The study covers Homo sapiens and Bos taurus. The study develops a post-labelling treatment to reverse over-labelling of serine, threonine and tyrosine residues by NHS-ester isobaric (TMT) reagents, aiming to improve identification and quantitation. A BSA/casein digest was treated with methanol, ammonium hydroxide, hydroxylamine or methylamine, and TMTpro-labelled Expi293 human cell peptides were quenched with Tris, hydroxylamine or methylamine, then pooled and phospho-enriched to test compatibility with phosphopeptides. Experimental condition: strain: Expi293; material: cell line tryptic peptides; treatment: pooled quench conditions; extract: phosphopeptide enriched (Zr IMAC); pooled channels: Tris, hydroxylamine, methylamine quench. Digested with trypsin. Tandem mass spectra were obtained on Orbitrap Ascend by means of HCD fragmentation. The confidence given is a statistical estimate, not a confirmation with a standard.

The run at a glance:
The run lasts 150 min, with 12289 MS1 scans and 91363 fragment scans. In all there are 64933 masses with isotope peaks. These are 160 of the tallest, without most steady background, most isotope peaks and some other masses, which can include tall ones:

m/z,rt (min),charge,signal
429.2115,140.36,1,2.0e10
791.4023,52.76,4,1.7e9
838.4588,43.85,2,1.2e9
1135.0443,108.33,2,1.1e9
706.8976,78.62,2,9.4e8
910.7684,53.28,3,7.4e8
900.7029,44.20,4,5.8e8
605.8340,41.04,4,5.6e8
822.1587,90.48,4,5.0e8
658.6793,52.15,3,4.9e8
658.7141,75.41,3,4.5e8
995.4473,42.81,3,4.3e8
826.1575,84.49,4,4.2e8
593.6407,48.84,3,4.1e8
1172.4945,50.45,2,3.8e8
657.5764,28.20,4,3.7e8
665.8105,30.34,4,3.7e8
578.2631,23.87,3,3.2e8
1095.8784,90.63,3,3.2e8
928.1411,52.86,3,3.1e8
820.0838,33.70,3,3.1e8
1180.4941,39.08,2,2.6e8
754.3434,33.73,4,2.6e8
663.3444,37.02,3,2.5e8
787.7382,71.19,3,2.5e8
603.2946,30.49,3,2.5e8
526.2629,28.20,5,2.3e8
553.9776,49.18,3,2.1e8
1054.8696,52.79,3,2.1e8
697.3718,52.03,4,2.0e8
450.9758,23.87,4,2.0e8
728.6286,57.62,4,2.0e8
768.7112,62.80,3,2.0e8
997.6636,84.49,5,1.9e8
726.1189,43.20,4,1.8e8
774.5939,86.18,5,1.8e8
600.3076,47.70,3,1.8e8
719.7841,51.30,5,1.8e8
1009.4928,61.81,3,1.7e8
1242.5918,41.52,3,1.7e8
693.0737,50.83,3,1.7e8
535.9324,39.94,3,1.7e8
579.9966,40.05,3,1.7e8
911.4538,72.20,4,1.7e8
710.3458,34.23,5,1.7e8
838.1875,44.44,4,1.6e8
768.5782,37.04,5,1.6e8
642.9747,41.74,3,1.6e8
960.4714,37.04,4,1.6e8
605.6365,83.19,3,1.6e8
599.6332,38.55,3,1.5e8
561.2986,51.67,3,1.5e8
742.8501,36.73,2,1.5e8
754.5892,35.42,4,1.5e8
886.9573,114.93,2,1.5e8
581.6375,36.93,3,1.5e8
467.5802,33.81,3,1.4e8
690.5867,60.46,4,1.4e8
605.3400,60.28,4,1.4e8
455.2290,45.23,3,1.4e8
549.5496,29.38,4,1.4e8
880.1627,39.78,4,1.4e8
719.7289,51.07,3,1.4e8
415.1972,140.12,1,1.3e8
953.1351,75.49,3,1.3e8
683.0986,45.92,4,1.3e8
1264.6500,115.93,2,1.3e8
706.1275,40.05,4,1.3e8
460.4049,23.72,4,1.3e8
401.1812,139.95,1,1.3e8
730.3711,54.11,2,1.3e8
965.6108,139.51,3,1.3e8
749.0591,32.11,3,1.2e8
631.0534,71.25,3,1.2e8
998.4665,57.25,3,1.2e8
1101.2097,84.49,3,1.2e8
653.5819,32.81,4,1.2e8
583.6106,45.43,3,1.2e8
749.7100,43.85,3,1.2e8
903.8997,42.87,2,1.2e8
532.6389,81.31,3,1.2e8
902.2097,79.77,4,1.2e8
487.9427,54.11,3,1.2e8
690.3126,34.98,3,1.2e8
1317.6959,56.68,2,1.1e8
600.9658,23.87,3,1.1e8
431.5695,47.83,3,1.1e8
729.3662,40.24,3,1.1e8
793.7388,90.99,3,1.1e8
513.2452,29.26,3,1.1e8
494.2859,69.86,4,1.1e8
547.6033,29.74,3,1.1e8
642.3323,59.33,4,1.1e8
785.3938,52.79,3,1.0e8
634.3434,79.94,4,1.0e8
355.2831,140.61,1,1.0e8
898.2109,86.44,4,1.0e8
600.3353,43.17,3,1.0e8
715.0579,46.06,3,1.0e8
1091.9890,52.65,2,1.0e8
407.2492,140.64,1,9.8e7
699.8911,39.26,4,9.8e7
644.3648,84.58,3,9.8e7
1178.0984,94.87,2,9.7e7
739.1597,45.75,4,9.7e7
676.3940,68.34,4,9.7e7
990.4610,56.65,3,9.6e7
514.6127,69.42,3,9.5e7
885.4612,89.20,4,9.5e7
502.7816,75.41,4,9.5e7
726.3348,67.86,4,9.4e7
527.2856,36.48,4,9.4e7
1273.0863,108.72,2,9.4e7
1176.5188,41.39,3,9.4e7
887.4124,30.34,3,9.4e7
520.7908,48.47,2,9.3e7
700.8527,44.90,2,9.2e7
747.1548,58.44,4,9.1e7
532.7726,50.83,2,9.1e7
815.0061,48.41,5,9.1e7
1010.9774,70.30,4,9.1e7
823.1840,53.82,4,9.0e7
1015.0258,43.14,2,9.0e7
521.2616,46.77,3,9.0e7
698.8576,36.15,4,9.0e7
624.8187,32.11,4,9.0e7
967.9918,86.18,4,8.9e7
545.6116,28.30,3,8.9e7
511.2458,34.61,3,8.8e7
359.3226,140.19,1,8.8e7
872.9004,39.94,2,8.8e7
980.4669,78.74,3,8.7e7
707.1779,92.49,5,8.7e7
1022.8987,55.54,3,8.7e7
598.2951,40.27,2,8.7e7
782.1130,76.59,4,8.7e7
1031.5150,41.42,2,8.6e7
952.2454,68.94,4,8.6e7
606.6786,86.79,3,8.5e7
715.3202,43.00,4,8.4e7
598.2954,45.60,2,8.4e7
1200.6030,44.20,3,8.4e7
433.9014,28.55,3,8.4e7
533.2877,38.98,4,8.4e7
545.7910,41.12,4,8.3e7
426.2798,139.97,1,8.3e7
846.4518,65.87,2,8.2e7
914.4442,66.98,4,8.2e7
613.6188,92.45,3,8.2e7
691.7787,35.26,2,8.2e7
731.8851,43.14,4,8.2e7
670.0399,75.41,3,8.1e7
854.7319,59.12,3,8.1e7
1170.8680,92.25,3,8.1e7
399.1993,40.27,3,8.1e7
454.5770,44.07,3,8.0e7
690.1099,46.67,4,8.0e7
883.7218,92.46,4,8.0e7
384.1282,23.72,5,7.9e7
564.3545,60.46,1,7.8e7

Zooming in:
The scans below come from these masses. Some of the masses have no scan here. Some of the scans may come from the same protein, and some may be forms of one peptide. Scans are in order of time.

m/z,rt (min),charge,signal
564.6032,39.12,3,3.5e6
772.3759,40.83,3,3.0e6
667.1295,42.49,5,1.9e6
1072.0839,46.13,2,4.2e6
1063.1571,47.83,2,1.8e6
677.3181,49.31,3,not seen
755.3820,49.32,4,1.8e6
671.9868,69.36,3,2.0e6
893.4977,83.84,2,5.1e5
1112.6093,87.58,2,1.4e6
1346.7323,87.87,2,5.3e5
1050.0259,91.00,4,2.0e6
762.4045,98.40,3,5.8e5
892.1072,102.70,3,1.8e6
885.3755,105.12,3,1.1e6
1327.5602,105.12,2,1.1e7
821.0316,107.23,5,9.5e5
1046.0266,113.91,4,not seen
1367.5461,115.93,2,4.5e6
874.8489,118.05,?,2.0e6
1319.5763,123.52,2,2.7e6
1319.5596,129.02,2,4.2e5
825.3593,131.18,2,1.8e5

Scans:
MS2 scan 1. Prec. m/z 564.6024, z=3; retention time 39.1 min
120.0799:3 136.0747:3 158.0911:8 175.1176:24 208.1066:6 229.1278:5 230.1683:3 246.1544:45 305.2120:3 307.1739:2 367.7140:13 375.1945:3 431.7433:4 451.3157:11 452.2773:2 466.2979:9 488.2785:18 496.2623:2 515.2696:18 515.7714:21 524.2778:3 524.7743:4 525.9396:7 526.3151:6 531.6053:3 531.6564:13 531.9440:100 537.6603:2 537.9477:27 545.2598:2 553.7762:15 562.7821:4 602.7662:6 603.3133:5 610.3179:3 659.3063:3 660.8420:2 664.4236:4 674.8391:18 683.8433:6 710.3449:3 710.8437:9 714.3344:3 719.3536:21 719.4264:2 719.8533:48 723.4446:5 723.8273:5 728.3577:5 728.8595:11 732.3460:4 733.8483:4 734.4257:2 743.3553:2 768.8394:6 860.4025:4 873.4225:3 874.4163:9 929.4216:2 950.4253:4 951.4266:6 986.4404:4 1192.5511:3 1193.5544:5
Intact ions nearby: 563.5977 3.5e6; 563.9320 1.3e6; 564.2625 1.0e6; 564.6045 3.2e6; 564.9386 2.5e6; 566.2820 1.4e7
Peptide: [TMTpro]-FRGS[Phospho]QEDLEAR
Estimated probability: 99%
Peak annotations: 120.0799 immonium F; 158.0911 y1-NH3; 175.1176 y1; 229.1278 y2-NH3; 246.1544 y2; 305.2120 whole tag; 367.7140 b4-H3PO4²⁺; 375.1945 y3; 431.7433 b5-H3PO4²⁺; 452.2773 b1; 488.2785 y4; 496.2623 b6-H3PO4²⁺; 531.9440 precursor-H3PO4³⁺; 553.7762 b7-H3PO4²⁺; 602.7662 b7²⁺; 610.3179 b8-H3PO4²⁺; 659.3063 b8²⁺; 674.8391 b9-H3PO4²⁺; 714.3344 y6-H2O; 723.8273 b9²⁺; 732.3460 y6; 734.4257 b4-H3PO4; 860.4025 y7; 929.4216 y8-H3PO4; 986.4404 y9-H3PO4

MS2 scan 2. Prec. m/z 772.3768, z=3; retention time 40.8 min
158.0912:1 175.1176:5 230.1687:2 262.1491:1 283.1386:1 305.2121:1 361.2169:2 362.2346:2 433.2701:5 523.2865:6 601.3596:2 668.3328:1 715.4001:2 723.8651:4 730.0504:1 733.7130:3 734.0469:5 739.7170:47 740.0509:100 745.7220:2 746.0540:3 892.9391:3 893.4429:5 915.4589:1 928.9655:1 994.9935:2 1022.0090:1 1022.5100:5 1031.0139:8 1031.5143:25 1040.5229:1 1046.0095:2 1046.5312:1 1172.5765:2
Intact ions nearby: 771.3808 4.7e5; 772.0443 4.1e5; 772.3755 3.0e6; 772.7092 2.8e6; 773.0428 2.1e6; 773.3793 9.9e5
Peptide: [TMTpro]-GAPANVS[Phospho]SSDLTGRQEVSR
Estimated probability: 35%
Could also be: [TMTpro]-GAPANVSSS[Phospho]DLTGRQEVSR, 25%; [TMTpro]-GAPANVSS[Phospho]SDLTGRQEVSR, 25%
The site of the modification is ambiguous.
Peak annotations (top candidate): 158.0912 y1-NH3; 175.1176 y1; 262.1491 y2; 283.1386 int PAN; 305.2121 whole tag; 361.2169 y3; 362.2346 b1; 433.2701 b2; 523.2865 y9²⁺; 601.3596 b4; 715.4001 b5; 739.7170 precursor-H3PO4³⁺; 740.0509 precursor-H3PO4³⁺ M+1; 892.9391 y17-H3PO4²⁺; 893.4429 y17-H3PO4²⁺ M+1; 915.4589 y8-NH3; 928.9655 b16-H3PO4²⁺; 1022.0090 b18-H3PO4²⁺; 1172.5765 b10-H3PO4

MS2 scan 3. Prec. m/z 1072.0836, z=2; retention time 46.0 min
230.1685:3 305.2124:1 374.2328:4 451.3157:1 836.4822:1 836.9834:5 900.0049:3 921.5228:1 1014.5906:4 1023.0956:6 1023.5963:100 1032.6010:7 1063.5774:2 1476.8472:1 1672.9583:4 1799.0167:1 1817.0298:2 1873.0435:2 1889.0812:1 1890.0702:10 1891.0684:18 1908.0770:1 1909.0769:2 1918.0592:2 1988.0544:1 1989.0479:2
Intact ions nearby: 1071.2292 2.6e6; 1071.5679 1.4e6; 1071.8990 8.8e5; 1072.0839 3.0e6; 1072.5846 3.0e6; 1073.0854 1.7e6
Peptide: [TMTpro]-S[Phospho]PVSTRPLPSASQK[TMTpro]
Estimated probability: 60%
Peak annotations: 305.2124 whole tag; 451.3157 y1; 836.4822 y13²⁺; 921.5228 y6; 1023.0956 precursor-H3PO4²⁺; 1063.5774 precursor-NH3²⁺

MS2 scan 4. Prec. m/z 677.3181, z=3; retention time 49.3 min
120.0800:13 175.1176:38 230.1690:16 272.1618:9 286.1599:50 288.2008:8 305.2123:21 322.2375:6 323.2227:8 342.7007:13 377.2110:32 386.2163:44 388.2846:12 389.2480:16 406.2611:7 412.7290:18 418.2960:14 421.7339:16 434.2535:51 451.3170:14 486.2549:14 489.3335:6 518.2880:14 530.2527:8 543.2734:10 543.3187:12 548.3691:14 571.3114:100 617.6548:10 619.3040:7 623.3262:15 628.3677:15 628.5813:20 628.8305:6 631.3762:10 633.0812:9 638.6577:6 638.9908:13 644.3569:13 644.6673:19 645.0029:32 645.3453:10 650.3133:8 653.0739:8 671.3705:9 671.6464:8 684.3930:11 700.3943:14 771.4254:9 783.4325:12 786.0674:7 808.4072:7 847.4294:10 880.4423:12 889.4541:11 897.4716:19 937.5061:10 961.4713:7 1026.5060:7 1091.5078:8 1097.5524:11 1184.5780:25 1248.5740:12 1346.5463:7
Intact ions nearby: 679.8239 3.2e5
Peptide: [TMTpro]-EHISAENM[Oxidation]S[Phospho]LETLR
Estimated probability: 99%
Peak annotations: 175.1176 y1; 286.1599 b2²⁺; 288.2008 y2; 305.2123 whole tag; 342.7007 b3²⁺; 377.2110 b4-H2O²⁺; 386.2163 b4²⁺; 389.2480 y3; 406.2611 a1; 412.7290 b5-H2O²⁺; 421.7339 b5²⁺; 434.2535 b1; 486.2549 b6²⁺; 518.2880 y4; 543.2734 b7²⁺; 543.3187 a2; 571.3114 b2; 631.3762 y5; 671.6464 precursor-NH3³⁺; 684.3930 b3; 700.3943 y6-H3PO4; 771.4254 b4; 847.4294 y7-H3PO4; 961.4713 y8-H3PO4; 1248.5740 y11-H3PO4; 1346.5463 y11

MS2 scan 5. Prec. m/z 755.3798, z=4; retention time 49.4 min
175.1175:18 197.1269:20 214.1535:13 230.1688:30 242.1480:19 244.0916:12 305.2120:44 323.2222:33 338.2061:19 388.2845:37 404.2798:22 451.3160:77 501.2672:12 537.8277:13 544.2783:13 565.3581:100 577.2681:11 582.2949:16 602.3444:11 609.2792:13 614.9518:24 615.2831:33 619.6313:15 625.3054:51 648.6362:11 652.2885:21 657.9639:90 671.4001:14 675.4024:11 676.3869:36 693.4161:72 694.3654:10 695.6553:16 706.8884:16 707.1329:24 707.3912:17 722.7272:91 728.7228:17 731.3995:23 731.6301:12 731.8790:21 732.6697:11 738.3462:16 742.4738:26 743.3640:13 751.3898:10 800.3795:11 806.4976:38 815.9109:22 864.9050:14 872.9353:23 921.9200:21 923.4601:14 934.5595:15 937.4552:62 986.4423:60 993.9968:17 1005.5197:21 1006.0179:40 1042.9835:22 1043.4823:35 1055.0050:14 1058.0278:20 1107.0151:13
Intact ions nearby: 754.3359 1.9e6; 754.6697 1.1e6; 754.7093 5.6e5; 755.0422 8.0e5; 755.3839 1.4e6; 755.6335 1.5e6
Peptide: unassigned

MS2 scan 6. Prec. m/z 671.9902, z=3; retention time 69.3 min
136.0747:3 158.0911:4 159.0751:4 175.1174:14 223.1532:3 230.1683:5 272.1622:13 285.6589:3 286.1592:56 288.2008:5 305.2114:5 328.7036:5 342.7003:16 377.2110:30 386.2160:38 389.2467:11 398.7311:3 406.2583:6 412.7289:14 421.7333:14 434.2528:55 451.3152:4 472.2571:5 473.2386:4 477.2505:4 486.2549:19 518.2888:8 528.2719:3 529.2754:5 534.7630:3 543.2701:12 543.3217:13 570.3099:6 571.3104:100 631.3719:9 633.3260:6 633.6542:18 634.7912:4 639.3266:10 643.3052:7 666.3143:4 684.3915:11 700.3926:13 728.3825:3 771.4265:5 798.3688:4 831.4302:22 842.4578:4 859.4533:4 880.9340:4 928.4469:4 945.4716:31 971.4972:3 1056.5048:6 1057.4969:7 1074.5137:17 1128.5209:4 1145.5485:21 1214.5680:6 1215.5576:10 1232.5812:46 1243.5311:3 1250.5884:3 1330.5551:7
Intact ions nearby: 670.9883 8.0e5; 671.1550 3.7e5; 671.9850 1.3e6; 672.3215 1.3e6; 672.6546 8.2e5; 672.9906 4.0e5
Relative to scan 4, this peptide measures about 15.98 Da lighter. Shared peaks include scan 4's b5²⁺, b6²⁺, b7²⁺, y1, y2, y3, y4 and y5. Shifted by that mass: scan 4's y11 to 1330.5551.
Peptide: [TMTpro]-EHISAENMS[Phospho]LETLR
Estimated probability: 99%
Peak annotations: 158.0911 y1-NH3; 159.0751 int SA; 175.1174 y1; 286.1592 b2²⁺; 288.2008 y2; 305.2114 whole tag; 342.7003 b3²⁺; 377.2110 b4-H2O²⁺; 386.2160 b4²⁺; 389.2467 y3; 406.2583 a1; 412.7289 b5-H2O²⁺; 421.7333 b5²⁺; 434.2528 b1; 473.2386 y8-H3PO4²⁺; 477.2505 b6-H2O²⁺; 486.2549 b6²⁺; 518.2888 y4; 534.7630 b7-NH3²⁺; 543.2701 b7²⁺; 543.3217 a2; 571.3104 b2; 631.3719 y5; 639.3266 precursor-H3PO4³⁺; 643.3052 b9-H3PO4²⁺; 666.3143 precursor-NH3³⁺; 684.3915 b3; 700.3926 y6-H3PO4; 771.4265 b4; 798.3688 y6; 831.4302 y7-H3PO4; 842.4578 b5; 945.4716 y8-H3PO4; 971.4972 b6; 1074.5137 y9-H3PO4; 1145.5485 y10-H3PO4; 1232.5812 y11-H3PO4; 1243.5311 y10; 1330.5551 y11

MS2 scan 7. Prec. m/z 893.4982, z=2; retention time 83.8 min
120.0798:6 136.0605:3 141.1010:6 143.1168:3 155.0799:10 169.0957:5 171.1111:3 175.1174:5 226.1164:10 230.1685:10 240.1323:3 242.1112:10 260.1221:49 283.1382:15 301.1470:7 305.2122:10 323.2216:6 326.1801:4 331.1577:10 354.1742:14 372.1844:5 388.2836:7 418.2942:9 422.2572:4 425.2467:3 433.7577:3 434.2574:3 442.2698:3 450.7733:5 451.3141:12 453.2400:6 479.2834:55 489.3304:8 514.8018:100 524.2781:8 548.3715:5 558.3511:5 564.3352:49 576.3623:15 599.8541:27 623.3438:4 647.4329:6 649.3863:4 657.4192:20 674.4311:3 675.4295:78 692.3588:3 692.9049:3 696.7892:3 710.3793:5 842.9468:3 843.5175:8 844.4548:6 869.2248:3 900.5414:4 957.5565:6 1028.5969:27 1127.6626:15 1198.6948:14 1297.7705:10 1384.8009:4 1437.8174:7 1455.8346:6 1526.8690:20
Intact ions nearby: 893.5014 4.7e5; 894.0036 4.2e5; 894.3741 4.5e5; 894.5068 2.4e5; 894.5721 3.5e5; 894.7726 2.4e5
Peptide: [TMTpro]-LASVPAGGAVAVSAAPGS
Estimated probability: 99%
Peak annotations: 141.1010 int PA-CO; 143.1168 int AV-CO; 155.0799 int PG; 169.0957 int PA; 171.1111 int AV; 226.1164 int PAG; 240.1323 int AAP; 242.1112 y3-H2O; 260.1221 y3; 283.1382 int PAGG; 305.2122 whole tag; 331.1577 y4; 354.1742 int PAGGA; 418.2942 b1; 453.2400 int PAGGAV; 489.3304 b2; 548.3715 a3; 558.3511 b3-H2O; 576.3623 b3; 647.4329 a4; 657.4192 b4-H2O; 675.4295 b4; 843.5175 b6; 900.5414 b7; 957.5565 b8; 1028.5969 b9; 1127.6626 b10; 1198.6948 b11; 1297.7705 b12; 1384.8009 b13; 1437.8174 b14-H2O; 1455.8346 b14; 1526.8690 b15

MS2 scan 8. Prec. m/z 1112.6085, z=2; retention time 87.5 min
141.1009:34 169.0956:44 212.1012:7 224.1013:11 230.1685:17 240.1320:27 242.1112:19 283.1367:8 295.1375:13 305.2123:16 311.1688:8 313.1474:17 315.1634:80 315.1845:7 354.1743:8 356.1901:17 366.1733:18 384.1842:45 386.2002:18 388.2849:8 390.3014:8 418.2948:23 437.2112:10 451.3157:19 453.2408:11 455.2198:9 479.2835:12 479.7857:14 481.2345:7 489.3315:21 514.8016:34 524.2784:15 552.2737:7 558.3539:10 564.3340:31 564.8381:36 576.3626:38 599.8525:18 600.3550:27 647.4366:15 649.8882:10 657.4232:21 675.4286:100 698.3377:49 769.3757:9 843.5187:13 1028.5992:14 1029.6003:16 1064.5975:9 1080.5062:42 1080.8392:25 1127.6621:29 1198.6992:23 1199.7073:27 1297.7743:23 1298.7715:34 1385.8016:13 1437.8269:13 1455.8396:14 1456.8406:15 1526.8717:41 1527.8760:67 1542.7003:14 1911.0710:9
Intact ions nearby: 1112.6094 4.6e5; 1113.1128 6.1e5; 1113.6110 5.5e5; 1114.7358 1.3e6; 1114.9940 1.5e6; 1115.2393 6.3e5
Against scan 7, this peptide measures about 438.22 Da heavier. Shared peaks include scan 7's b4, b6, b9, b10, b11, b12, b14 and b15. Moved by the same mass: scan 7's y3 to 698.3377 (y9 here), y4 to 769.3757 (y10 here).
Peptide: [TMTpro]-LASVPAGGAVAVSAAPGSAAPAAG
Estimated probability: 99%
Peak annotations: 224.1013 int PGS-H2O; 240.1320 int AAP; 242.1112 int PGS; 283.1367 int PAGG; 305.2123 whole tag; 311.1688 int AAPA; 313.1474 int APGS; 315.1634 y4; 354.1743 int PAGGA; 384.1842 int PGSAA; 386.2002 y5; 390.3014 a1; 418.2948 b1; 453.2408 int PAGGAV; 481.2345 int PGSAAP; 489.3315 b2; 558.3539 b3-H2O; 576.3626 b3; 647.4366 a4; 657.4232 b4-H2O; 675.4286 b4; 698.3377 y9; 769.3757 y10; 843.5187 b6; 1028.5992 b9; 1029.6003 b9 M+1; 1127.6621 b10; 1198.6992 b11; 1199.7073 b11 M+1; 1297.7743 b12; 1298.7715 b12 M+1; 1437.8269 b14-H2O; 1455.8396 b14; 1456.8406 b14 M+1; 1526.8717 b15; 1527.8760 b15 M+1

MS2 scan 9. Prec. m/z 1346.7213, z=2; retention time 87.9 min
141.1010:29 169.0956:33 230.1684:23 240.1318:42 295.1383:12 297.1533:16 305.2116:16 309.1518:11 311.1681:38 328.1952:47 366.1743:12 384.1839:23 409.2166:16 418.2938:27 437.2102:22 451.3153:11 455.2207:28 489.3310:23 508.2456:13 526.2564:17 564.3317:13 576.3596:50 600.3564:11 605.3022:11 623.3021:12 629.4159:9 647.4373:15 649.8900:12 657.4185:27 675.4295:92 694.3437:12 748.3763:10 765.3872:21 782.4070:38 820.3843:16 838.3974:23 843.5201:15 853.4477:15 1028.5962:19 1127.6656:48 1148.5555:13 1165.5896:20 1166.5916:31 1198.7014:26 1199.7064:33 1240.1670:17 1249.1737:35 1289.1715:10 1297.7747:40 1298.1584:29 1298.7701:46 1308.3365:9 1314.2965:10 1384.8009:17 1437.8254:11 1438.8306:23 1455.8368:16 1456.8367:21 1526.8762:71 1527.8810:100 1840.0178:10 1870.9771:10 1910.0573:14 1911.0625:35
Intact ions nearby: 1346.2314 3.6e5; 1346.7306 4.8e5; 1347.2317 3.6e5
Compared with scan 8, this peptide measures about 468.23 Da heavier. The peaks in common include that scan's b4, b6, b9, b10, b11, b12, b14 and b15.
Peptide: [TMTpro]-LASVPAGGAVAVSAAPGSAAPAAGSAPAAA
Estimated probability: 90%
Peak annotations: 240.1318 int AAP; 297.1533 int AAPG; 305.2116 whole tag; 311.1681 y4-H2O; 384.1839 int PGSAA; 418.2938 b1; 455.2207 int PAAGSA; 489.3310 b2; 526.2564 y7-H2O; 576.3596 b3; 647.4373 a4; 657.4185 b4-H2O; 675.4295 b4; 765.3872 y10-H2O; 843.5201 b6; 1028.5962 b9; 1127.6656 b10; 1148.5555 y15-H2O; 1198.7014 b11; 1199.7064 b11 M+1; 1297.7747 b12; 1298.7701 b12 M+1; 1384.8009 b13; 1437.8254 b14-H2O; 1455.8368 b14; 1456.8367 b14 M+1; 1526.8762 b15; 1527.8810 b15 M+1; 1910.0573 b20

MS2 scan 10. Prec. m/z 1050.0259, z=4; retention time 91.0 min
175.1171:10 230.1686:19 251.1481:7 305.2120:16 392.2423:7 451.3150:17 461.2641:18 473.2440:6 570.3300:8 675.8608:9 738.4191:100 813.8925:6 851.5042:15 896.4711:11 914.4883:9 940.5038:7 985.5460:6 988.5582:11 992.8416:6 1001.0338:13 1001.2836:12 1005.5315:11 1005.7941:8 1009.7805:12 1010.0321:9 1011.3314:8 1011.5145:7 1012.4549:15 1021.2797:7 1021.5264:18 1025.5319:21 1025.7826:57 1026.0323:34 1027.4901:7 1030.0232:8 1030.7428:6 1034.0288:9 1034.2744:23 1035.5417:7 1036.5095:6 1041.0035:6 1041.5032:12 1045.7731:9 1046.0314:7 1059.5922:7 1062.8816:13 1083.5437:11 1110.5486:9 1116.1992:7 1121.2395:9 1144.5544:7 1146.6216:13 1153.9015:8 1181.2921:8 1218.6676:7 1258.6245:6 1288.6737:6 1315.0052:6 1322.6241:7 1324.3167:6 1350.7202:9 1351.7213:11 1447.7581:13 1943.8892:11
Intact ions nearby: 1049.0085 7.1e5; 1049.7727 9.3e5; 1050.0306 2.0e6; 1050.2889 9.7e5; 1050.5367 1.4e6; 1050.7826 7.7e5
Peptide: [TMTpro]-SS[Phospho]PQLDPLRK[TMTpro]S[Phospho]PTM[Oxidation]EQAVQ[Deamidated]TASAHLPAPAAVGR
Estimated probability: 50%
Could also be: [TMTpro]-SS[Phospho]PQLDPLRK[TMTpro]S[Phospho]PTM[Oxidation]EQAVQTASAHLPAPAAVGR with an M+1 precursor, 25%; [TMTpro]-SS[Phospho]PQLDPLRK[TMTpro]S[Phospho]PTM[Oxidation]EQ[Deamidated]AVQTASAHLPAPAAVGR, 10%
Either deamidation, or the instrument picked a heavier isotope.
Peak annotations (top candidate): 175.1171 y1; 305.2120 whole tag; 392.2423 b1; 461.2641 b2-H3PO4; 570.3300 y6; 738.4191 y8; 851.5042 y9; 914.4883 b6-H3PO4; 940.5038 b11-H3PO4²⁺; 988.5582 y10; 1011.5145 y20²⁺; 1012.4549 b6; 1025.5319 precursor-H3PO4⁴⁺; 1025.7826 precursor-H3PO4⁴⁺ M+1; 1026.0323 precursor-H3PO4⁴⁺ M+2; 1034.0288 precursor-CH4SO⁴⁺; 1034.2744 precursor-CH4SO⁴⁺ M+1; 1045.7731 precursor-NH3⁴⁺; 1046.0314 precursor-NH3⁴⁺ M+1; 1059.5922 y11; 1110.5486 y22²⁺; 1116.1992 b24³⁺; 1146.6216 y12; 1153.9015 b25³⁺; 1447.7581 y15

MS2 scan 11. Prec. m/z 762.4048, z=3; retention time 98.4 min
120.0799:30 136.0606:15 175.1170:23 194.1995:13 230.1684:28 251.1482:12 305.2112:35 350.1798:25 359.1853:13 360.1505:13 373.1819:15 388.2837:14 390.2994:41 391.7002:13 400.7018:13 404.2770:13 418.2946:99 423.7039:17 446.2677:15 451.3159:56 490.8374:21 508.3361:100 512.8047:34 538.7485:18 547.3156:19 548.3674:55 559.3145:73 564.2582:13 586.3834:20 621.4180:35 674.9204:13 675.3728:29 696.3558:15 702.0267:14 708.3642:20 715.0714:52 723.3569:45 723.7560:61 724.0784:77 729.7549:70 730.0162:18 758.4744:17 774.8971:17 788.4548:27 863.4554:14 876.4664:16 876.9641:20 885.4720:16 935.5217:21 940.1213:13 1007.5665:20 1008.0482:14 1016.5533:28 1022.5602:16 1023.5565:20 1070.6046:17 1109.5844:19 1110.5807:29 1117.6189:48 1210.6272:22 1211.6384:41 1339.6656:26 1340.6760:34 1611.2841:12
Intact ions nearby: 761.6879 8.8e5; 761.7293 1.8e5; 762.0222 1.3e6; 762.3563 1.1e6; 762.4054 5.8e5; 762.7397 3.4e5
Peptide: [TMTpro]-IPAS[Phospho]QTSVPFDHLGK[TMTpro]
Estimated probability: 80%
Could also be: [TMTpro]-IPASQTS[Phospho]VPFDHLGK[TMTpro], 10%; [TMTpro]-IPASQT[Phospho]SVPFDHLGK[TMTpro], 10%
The site of the modification is ambiguous.
Peak annotations (top candidate): 120.0799 immonium F; 305.2112 whole tag; 360.1505 int PFD; 390.2994 a1; 418.2946 b1; 451.3159 y1; 508.3361 y2; 559.3145 y7²⁺; 586.3834 b3; 621.4180 y3; 758.4744 y4; 885.4720 y14-H3PO4²⁺; 1070.6046 b8-H3PO4; 1117.6189 y7

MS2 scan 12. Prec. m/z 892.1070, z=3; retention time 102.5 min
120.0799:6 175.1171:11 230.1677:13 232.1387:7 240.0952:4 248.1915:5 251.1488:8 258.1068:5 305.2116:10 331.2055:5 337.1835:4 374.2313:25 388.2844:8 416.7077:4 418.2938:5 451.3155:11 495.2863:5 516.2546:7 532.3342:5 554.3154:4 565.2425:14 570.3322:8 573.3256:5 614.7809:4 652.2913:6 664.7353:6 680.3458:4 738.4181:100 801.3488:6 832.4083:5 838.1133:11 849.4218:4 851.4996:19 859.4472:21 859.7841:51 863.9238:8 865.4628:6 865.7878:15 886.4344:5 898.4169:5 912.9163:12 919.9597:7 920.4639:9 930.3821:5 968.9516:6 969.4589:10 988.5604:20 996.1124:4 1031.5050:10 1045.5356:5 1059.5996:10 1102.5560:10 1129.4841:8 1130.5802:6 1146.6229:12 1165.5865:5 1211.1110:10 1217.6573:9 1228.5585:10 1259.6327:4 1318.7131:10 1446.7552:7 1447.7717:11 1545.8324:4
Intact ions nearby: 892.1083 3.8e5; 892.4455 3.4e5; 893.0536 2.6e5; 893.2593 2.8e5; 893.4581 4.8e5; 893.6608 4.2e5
Peptide: [TMTpro]-S[Phospho]PTMEQAVQTASAHLPAPAAVGR
Estimated probability: 99%
Peak annotations: 175.1171 y1; 232.1387 y2; 240.0952 int EQ-H2O; 251.1488 int HL; 258.1068 int EQ; 305.2116 whole tag; 331.2055 y3; 337.1835 int PAPA; 570.3322 y6; 652.2913 b3-H2O; 738.4181 y8; 801.3488 b4; 832.4083 b5-H3PO4; 851.4996 y9; 859.4472 precursor-H3PO4³⁺; 859.7841 precursor-H3PO4³⁺ M+1; 886.4344 precursor-NH3³⁺; 919.9597 b15-H3PO4²⁺; 920.4639 b15-H3PO4²⁺ M+1; 930.3821 b5; 968.9516 b15²⁺; 969.4589 b15²⁺ M+1; 988.5604 y10; 1031.5050 b7-H3PO4; 1059.5996 y11; 1129.4841 b7; 1130.5802 b8-H3PO4; 1146.6229 y12; 1217.6573 y13; 1228.5585 b8; 1318.7131 y14; 1446.7552 y15; 1545.8324 y16

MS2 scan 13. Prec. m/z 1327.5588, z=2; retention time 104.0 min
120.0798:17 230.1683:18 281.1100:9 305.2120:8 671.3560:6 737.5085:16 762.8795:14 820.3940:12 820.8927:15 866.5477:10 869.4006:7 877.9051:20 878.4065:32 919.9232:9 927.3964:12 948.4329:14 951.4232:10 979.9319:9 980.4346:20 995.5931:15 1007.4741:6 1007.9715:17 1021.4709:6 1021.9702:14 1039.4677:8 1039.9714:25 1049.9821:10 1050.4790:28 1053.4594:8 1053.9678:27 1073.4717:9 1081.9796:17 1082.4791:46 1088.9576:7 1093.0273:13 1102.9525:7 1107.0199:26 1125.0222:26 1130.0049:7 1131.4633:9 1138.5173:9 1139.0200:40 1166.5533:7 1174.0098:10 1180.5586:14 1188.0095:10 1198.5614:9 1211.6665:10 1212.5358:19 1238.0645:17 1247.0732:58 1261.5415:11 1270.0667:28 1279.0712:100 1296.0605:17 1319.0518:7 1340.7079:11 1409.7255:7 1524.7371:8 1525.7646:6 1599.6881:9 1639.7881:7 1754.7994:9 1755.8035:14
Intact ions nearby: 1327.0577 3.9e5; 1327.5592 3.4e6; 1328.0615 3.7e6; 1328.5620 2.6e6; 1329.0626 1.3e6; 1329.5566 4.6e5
Peptide: [TMTpro]-K[TMTpro]EESEES[Phospho]DDDM[Oxidation]GFGLFD
Estimated probability: 99%
Peak annotations: 120.0798 immonium F; 281.1100 y2; 305.2120 whole tag; 737.5085 b1; 762.8795 b8-H3PO4²⁺; 820.3940 b9-H3PO4²⁺; 820.8927 b9-H3PO4²⁺ M+1; 866.5477 b2; 877.9051 b10-H3PO4²⁺; 878.4065 b10-H3PO4²⁺ M+1; 951.4232 b11-H3PO4²⁺; 979.9319 b12-H3PO4²⁺; 980.4346 b12-H3PO4²⁺ M+1; 995.5931 b3; 1053.4594 b13-H3PO4²⁺; 1081.9796 b14-H3PO4²⁺; 1138.5173 b15-H3PO4²⁺; 1211.6665 b5; 1319.0518 precursor-NH3²⁺; 1340.7079 b6; 1409.7255 b7-H3PO4; 1524.7371 b8-H3PO4; 1639.7881 b9-H3PO4; 1754.7994 b10-H3PO4; 1755.8035 b10-H3PO4 M+1

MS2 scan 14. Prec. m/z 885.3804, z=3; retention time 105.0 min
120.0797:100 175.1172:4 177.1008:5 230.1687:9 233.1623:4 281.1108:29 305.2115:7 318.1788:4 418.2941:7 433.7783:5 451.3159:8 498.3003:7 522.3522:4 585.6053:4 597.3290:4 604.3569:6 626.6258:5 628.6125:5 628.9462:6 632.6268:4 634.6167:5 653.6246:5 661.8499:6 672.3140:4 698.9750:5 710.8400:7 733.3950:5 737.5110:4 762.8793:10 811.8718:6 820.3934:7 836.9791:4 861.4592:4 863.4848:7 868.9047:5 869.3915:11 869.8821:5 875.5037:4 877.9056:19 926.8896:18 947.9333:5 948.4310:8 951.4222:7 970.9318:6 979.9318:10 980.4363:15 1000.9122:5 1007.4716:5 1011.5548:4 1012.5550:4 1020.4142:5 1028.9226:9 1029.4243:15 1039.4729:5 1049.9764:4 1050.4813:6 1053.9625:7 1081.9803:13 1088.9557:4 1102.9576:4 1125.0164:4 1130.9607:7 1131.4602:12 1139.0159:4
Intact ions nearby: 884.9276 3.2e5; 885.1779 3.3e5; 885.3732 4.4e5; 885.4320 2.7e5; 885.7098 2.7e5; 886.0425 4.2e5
Peptide: [TMTpro]-K[TMTpro]EES[Phospho]EESDDDM[Oxidation]GFGLFD
Estimated probability: 99%
Peak annotations: 120.0797 immonium F; 281.1108 y2; 305.2115 whole tag; 318.1788 int FGL; 433.7783 b2²⁺; 498.3003 b3²⁺; 597.3290 b5-H3PO4²⁺; 661.8499 b6-H3PO4²⁺; 710.8400 b6²⁺; 737.5110 b1; 762.8793 b8-H3PO4²⁺; 811.8718 b8²⁺; 820.3934 b9-H3PO4²⁺; 869.3915 b9²⁺; 877.9056 b10-H3PO4²⁺; 926.8896 b10²⁺; 951.4222 b11-H3PO4²⁺; 979.9318 b12-H3PO4²⁺; 980.4363 b12-H3PO4²⁺ M+1; 1020.4142 b12-NH3²⁺; 1028.9226 b12²⁺; 1029.4243 b12²⁺ M+1; 1081.9803 b14-H3PO4²⁺; 1130.9607 b14²⁺; 1131.4602 b14²⁺ M+1

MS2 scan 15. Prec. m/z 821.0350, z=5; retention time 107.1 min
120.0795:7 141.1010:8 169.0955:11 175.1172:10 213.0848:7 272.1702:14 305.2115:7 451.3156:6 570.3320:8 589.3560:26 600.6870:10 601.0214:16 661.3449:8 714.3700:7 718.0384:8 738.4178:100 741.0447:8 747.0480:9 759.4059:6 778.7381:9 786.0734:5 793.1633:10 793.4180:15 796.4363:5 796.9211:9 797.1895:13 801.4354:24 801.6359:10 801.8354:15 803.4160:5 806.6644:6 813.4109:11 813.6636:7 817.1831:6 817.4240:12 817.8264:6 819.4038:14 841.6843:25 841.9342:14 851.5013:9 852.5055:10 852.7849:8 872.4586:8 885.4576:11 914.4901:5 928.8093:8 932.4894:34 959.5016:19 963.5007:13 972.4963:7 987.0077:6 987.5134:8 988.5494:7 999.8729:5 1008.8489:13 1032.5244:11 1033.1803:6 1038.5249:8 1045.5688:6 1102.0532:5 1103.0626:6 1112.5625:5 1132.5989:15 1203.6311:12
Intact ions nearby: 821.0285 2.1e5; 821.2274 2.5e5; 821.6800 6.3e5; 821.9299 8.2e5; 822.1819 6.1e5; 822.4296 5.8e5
Peptide: [TMTpro]-SSPQLDPLRK[TMTpro]S[Phospho]PTMEQAVQTASAHLPAPAAVGR with an M+1 precursor
Estimated probability: 60%
Could also be: [TMTpro]-SS[Phospho]PQLDPLRK[TMTpro]SPTMEQAVQTASAHLPAPAAVGR with an M+1 precursor, 10%; [TMTpro]-SSPQLDPLRK[TMTpro]SPTMEQAVQTAS[Phospho]AHLPAPAAVGR with an M+1 precursor, 10%
The site of the modification is ambiguous.
Peak annotations (top candidate): 175.1172 y1; 305.2115 whole tag; 570.3320 y6; 738.4178 y8; 786.0734 b15³⁺; 817.4240 precursor-NH3⁵⁺; 851.5013 y9; 852.5055 y9 M+1; 885.4576 b18³⁺; 914.4901 b6-H2O; 932.4894 b6; 988.5494 y10; 1102.0532 y22²⁺

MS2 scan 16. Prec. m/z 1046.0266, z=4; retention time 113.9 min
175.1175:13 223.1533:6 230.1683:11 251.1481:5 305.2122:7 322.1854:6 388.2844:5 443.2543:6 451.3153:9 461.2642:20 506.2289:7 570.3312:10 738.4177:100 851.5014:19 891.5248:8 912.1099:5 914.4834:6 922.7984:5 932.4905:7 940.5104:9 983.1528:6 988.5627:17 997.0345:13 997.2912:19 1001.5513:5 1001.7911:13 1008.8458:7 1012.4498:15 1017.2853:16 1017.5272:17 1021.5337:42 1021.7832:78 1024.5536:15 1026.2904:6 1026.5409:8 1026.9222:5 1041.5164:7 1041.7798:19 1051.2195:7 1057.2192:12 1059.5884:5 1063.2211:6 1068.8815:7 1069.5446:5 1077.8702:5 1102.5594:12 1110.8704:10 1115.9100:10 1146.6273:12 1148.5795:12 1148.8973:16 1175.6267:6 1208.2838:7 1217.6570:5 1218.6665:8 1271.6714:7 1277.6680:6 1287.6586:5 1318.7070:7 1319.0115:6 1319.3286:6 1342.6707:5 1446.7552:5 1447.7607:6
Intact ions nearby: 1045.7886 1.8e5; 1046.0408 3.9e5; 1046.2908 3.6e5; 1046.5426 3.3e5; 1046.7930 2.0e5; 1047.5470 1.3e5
Peptide: [TMTpro]-SS[Phospho]PQLDPLRK[TMTpro]S[Phospho]PTMEQAVQTASAHLPAPAAVGR with an M+1 precursor
Estimated probability: 60%
Could also be: [TMTpro]-S[Phospho]SPQLDPLRK[TMTpro]S[Phospho]PTMEQAVQTASAHLPAPAAVGR with an M+1 precursor, 20%
The site of the modification is ambiguous.
Peak annotations (top candidate): 175.1175 y1; 305.2122 whole tag; 322.1854 int AHL; 461.2642 b2-H3PO4; 570.3312 y6; 738.4177 y8; 851.5014 y9; 912.1099 b18³⁺; 914.4834 b6-H3PO4; 940.5104 b11-H3PO4²⁺; 988.5627 y10; 1012.4498 b6; 1024.5536 y26³⁺; 1041.5164 precursor-NH3⁴⁺; 1059.5884 y11; 1146.6273 y12; 1175.6267 y30³⁺; 1217.6570 y13; 1218.6665 y13 M+1; 1318.7070 y14; 1446.7552 y15; 1447.7607 y15 M+1

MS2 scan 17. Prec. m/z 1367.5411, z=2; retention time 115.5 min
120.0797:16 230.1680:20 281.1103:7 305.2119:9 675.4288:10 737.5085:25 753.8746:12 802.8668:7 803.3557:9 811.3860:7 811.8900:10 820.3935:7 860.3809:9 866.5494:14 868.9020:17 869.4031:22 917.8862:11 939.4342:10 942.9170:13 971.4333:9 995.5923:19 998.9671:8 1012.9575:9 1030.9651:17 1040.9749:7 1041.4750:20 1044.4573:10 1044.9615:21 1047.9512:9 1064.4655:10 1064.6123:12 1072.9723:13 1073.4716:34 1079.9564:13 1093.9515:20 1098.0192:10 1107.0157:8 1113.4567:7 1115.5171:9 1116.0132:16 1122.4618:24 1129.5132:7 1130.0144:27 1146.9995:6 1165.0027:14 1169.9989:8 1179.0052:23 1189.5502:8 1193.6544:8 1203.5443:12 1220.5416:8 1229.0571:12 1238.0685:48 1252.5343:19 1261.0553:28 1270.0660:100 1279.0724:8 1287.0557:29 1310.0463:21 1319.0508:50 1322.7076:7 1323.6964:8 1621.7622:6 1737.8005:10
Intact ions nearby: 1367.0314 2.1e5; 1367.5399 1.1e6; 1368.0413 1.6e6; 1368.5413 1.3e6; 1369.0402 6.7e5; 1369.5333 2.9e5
Relative to scan 13, the neutral mass is about 79.96 Da heavier. Shared peaks include that scan's b1, b2, b3 and y2.
Peptide: [TMTpro]-K[TMTpro]EES[Phospho]EES[Phospho]DDDM[Oxidation]GFGLFD
Estimated probability: 90%
Peak annotations: 120.0797 immonium F; 281.1103 y2; 305.2119 whole tag; 737.5085 b1; 802.8668 b8-H3PO4²⁺; 860.3809 b9-H3PO4²⁺; 866.5494 b2; 917.8862 b10-H3PO4²⁺; 995.5923 b3; 1064.6123 b4-H3PO4; 1193.6544 b5-H3PO4; 1322.7076 b6-H3PO4

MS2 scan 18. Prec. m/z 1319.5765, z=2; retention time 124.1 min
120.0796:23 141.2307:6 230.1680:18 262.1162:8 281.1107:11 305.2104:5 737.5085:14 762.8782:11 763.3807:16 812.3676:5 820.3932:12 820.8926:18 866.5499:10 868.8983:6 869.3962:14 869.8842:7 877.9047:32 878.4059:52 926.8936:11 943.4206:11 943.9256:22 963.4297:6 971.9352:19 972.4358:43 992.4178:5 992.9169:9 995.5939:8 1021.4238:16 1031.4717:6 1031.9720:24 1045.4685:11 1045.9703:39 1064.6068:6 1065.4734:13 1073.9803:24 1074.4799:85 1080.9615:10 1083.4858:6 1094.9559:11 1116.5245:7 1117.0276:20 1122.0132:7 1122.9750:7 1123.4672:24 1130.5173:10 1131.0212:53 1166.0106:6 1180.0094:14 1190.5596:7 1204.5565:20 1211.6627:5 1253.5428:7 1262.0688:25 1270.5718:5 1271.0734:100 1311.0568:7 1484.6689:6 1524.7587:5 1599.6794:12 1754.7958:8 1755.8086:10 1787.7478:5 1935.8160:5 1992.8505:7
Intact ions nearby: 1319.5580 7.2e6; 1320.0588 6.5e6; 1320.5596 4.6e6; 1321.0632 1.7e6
Against scan 13, this peptide measures about 15.96 Da lighter. Recurring here: scan 13's b1, b2, b3, b5 and y2.
Peptide: [TMTpro]-K[TMTpro]EESEES[Phospho]DDDMGFGLFD
Estimated probability: 85%
Could also be: [TMTpro]-K[TMTpro]EES[Phospho]EESDDDMGFGLFD, 5%
The site of the modification is ambiguous.
Peak annotations (top candidate): 120.0796 immonium F; 262.1162 int GFG; 281.1107 y2; 305.2104 whole tag; 737.5085 b1; 762.8782 b8-H3PO4²⁺; 763.3807 b8-H3PO4²⁺ M+1; 820.3932 b9-H3PO4²⁺; 820.8926 b9-H3PO4²⁺ M+1; 866.5499 b2; 877.9047 b10-H3PO4²⁺; 878.4059 b10-H3PO4²⁺ M+1; 926.8936 b10²⁺; 943.4206 b11-H3PO4²⁺; 943.9256 b11-H3PO4²⁺ M+1; 971.9352 b12-H3PO4²⁺; 972.4358 b12-H3PO4²⁺ M+1; 992.4178 b11²⁺; 992.9169 b11²⁺ M+1; 995.5939 b3; 1045.4685 b13-H3PO4²⁺; 1064.6068 b4-H2O; 1073.9803 b14-H3PO4²⁺; 1122.9750 b14²⁺; 1130.5173 b15-H3PO4²⁺; 1211.6627 b5; 1270.5718 precursor-H3PO4²⁺; 1311.0568 precursor-NH3²⁺; 1524.7587 b8-H3PO4; 1754.7958 b10-H3PO4; 1755.8086 b10-H3PO4 M+1

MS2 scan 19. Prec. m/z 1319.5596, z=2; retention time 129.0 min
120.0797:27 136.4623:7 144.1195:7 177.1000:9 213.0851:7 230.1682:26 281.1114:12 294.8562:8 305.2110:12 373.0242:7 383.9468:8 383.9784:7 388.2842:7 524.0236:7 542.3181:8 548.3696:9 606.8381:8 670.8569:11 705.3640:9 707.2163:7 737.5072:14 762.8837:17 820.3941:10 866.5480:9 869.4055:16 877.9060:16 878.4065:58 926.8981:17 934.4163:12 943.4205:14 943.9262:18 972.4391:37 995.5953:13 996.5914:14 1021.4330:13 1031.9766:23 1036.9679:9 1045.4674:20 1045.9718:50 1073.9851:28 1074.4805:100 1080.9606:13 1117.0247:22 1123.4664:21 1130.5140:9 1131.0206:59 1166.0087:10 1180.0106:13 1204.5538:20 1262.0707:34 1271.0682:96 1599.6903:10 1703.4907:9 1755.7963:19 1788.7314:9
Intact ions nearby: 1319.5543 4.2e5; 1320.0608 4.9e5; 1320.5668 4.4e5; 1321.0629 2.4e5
The same precursor as scan 18, but 5 min later. Recurring here: scan 18's b1, b2, b3, b10²⁺ and y2.
Peptide: [TMTpro]-K[TMTpro]EESEES[Phospho]DDDMGFGLFD
Estimated probability: 90%
Could also be: [TMTpro]-K[TMTpro]EES[Phospho]EESDDDMGFGLFD, 10%
The site of the modification is ambiguous.
Peak annotations (top candidate): 120.0797 immonium F; 281.1114 y2; 305.2110 whole tag; 737.5072 b1; 762.8837 b8-H3PO4²⁺; 820.3941 b9-H3PO4²⁺; 866.5480 b2; 877.9060 b10-H3PO4²⁺; 926.8981 b10²⁺; 943.4205 b11-H3PO4²⁺; 943.9262 b11-H3PO4²⁺ M+1; 995.5953 b3; 996.5914 b3 M+1; 1045.4674 b13-H3PO4²⁺; 1073.9851 b14-H3PO4²⁺; 1130.5140 b15-H3PO4²⁺

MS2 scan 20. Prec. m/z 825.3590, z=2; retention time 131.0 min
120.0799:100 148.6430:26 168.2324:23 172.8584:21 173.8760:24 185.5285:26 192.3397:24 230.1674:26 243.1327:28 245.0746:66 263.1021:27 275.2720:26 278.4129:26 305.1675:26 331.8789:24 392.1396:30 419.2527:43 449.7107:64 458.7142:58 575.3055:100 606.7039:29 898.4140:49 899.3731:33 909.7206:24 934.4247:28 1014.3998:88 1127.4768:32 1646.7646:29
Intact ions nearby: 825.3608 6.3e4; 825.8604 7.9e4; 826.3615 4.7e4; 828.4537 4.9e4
Peptide: [TMTpro]-NSS[Phospho]PEDLFDEI
Estimated probability: 90%
Could also be: [TMTpro]-NS[Phospho]SPEDLFDEI, 10%
The site of the modification is ambiguous.
Peak annotations (top candidate): 120.0799 immonium F; 243.1327 y2-H2O; 419.2527 b1; 575.3055 b3-H3PO4; 899.3731 b5; 1014.3998 b6; 1127.4768 b7

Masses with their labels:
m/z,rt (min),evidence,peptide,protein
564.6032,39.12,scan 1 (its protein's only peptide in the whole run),[TMTpro]-FRGS[Phospho]QEDLEAR,INPP5E (rests on one peptide)
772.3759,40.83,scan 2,[TMTpro]-GAPANVS[Phospho]SSDLTGRQEVSR (site uncertain),CSNK1E
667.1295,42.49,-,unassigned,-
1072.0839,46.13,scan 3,[TMTpro]-S[Phospho]PVSTRPLPSASQK[TMTpro] (uncertain),"LSM14A, if the peptide is right"
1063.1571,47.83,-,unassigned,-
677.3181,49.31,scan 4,[TMTpro]-EHISAENM[Oxidation]S[Phospho]LETLR,XRCC4
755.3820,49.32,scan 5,unassigned,-
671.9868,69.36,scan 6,[TMTpro]-EHISAENMS[Phospho]LETLR,XRCC4
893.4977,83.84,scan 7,[TMTpro]-LASVPAGGAVAVSAAPGS,RPLP2
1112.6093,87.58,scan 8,[TMTpro]-LASVPAGGAVAVSAAPGSAAPAAG,RPLP2
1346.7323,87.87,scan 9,[TMTpro]-LASVPAGGAVAVSAAPGSAAPAAGSAPAAA,RPLP2
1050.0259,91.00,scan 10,[TMTpro]-SS[Phospho]PQLDPLRK[TMTpro]S[Phospho]PTM[Oxidation]EQAVQ[Deamidated]TASAHLPAPAAVGR (uncertain),LSM14A
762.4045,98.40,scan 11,[TMTpro]-IPAS[Phospho]QTSVPFDHLGK[TMTpro] (site uncertain),CSNK1E
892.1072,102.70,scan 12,[TMTpro]-S[Phospho]PTMEQAVQTASAHLPAPAAVGR,LSM14A
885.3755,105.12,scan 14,[TMTpro]-K[TMTpro]EES[Phospho]EESDDDM[Oxidation]GFGLFD,RPLP2 (or a close relative)
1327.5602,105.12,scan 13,[TMTpro]-K[TMTpro]EESEES[Phospho]DDDM[Oxidation]GFGLFD,RPLP2 (or a close relative)
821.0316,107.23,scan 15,[TMTpro]-SSPQLDPLRK[TMTpro]S[Phospho]PTMEQAVQTASAHLPAPAAVGR with an M+1 precursor (uncertain),"LSM14A, if the peptide is right"
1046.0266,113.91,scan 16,[TMTpro]-SS[Phospho]PQLDPLRK[TMTpro]S[Phospho]PTMEQAVQTASAHLPAPAAVGR with an M+1 precursor (uncertain),"LSM14A, if the peptide is right"
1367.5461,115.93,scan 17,[TMTpro]-K[TMTpro]EES[Phospho]EES[Phospho]DDDM[Oxidation]GFGLFD,RPLP2 (or a close relative)
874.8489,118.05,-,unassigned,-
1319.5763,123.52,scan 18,[TMTpro]-K[TMTpro]EESEES[Phospho]DDDMGFGLFD (site uncertain),RPLP2 (or a close relative)
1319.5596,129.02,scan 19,[TMTpro]-K[TMTpro]EESEES[Phospho]DDDMGFGLFD (site uncertain),RPLP2 (or a close relative)
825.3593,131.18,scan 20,[TMTpro]-NSS[Phospho]PEDLFDEI (site uncertain),XRCC4

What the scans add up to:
- Scans 2 and 11: 2 peptides of Casein kinase I isoform epsilon (CSNK1E, P49674). These scans cover residues 383-416 of its 416 residues.
- Scans 4, 6 and 20: 2 peptides of DNA repair protein XRCC4 (XRCC4, Q13426). These scans cover residues 312-336 of its 336 residues.
- Scans 7, 8, 9, 13, 14, 17, 18 and 19: 4 peptides of Large ribosomal subunit protein P2 (RPLP2, P05387). These scans cover residues 62-91 and 99-115 of its 115 residues. 1 of the peptides could also come from a close relative.
- Scans 10 and 12: 2 peptides of Protein LSM14 homolog A (LSM14A, Q8ND56). These scans cover residues 182-214 of its 463 residues. Scans 3, 15 and 16 may belong here too.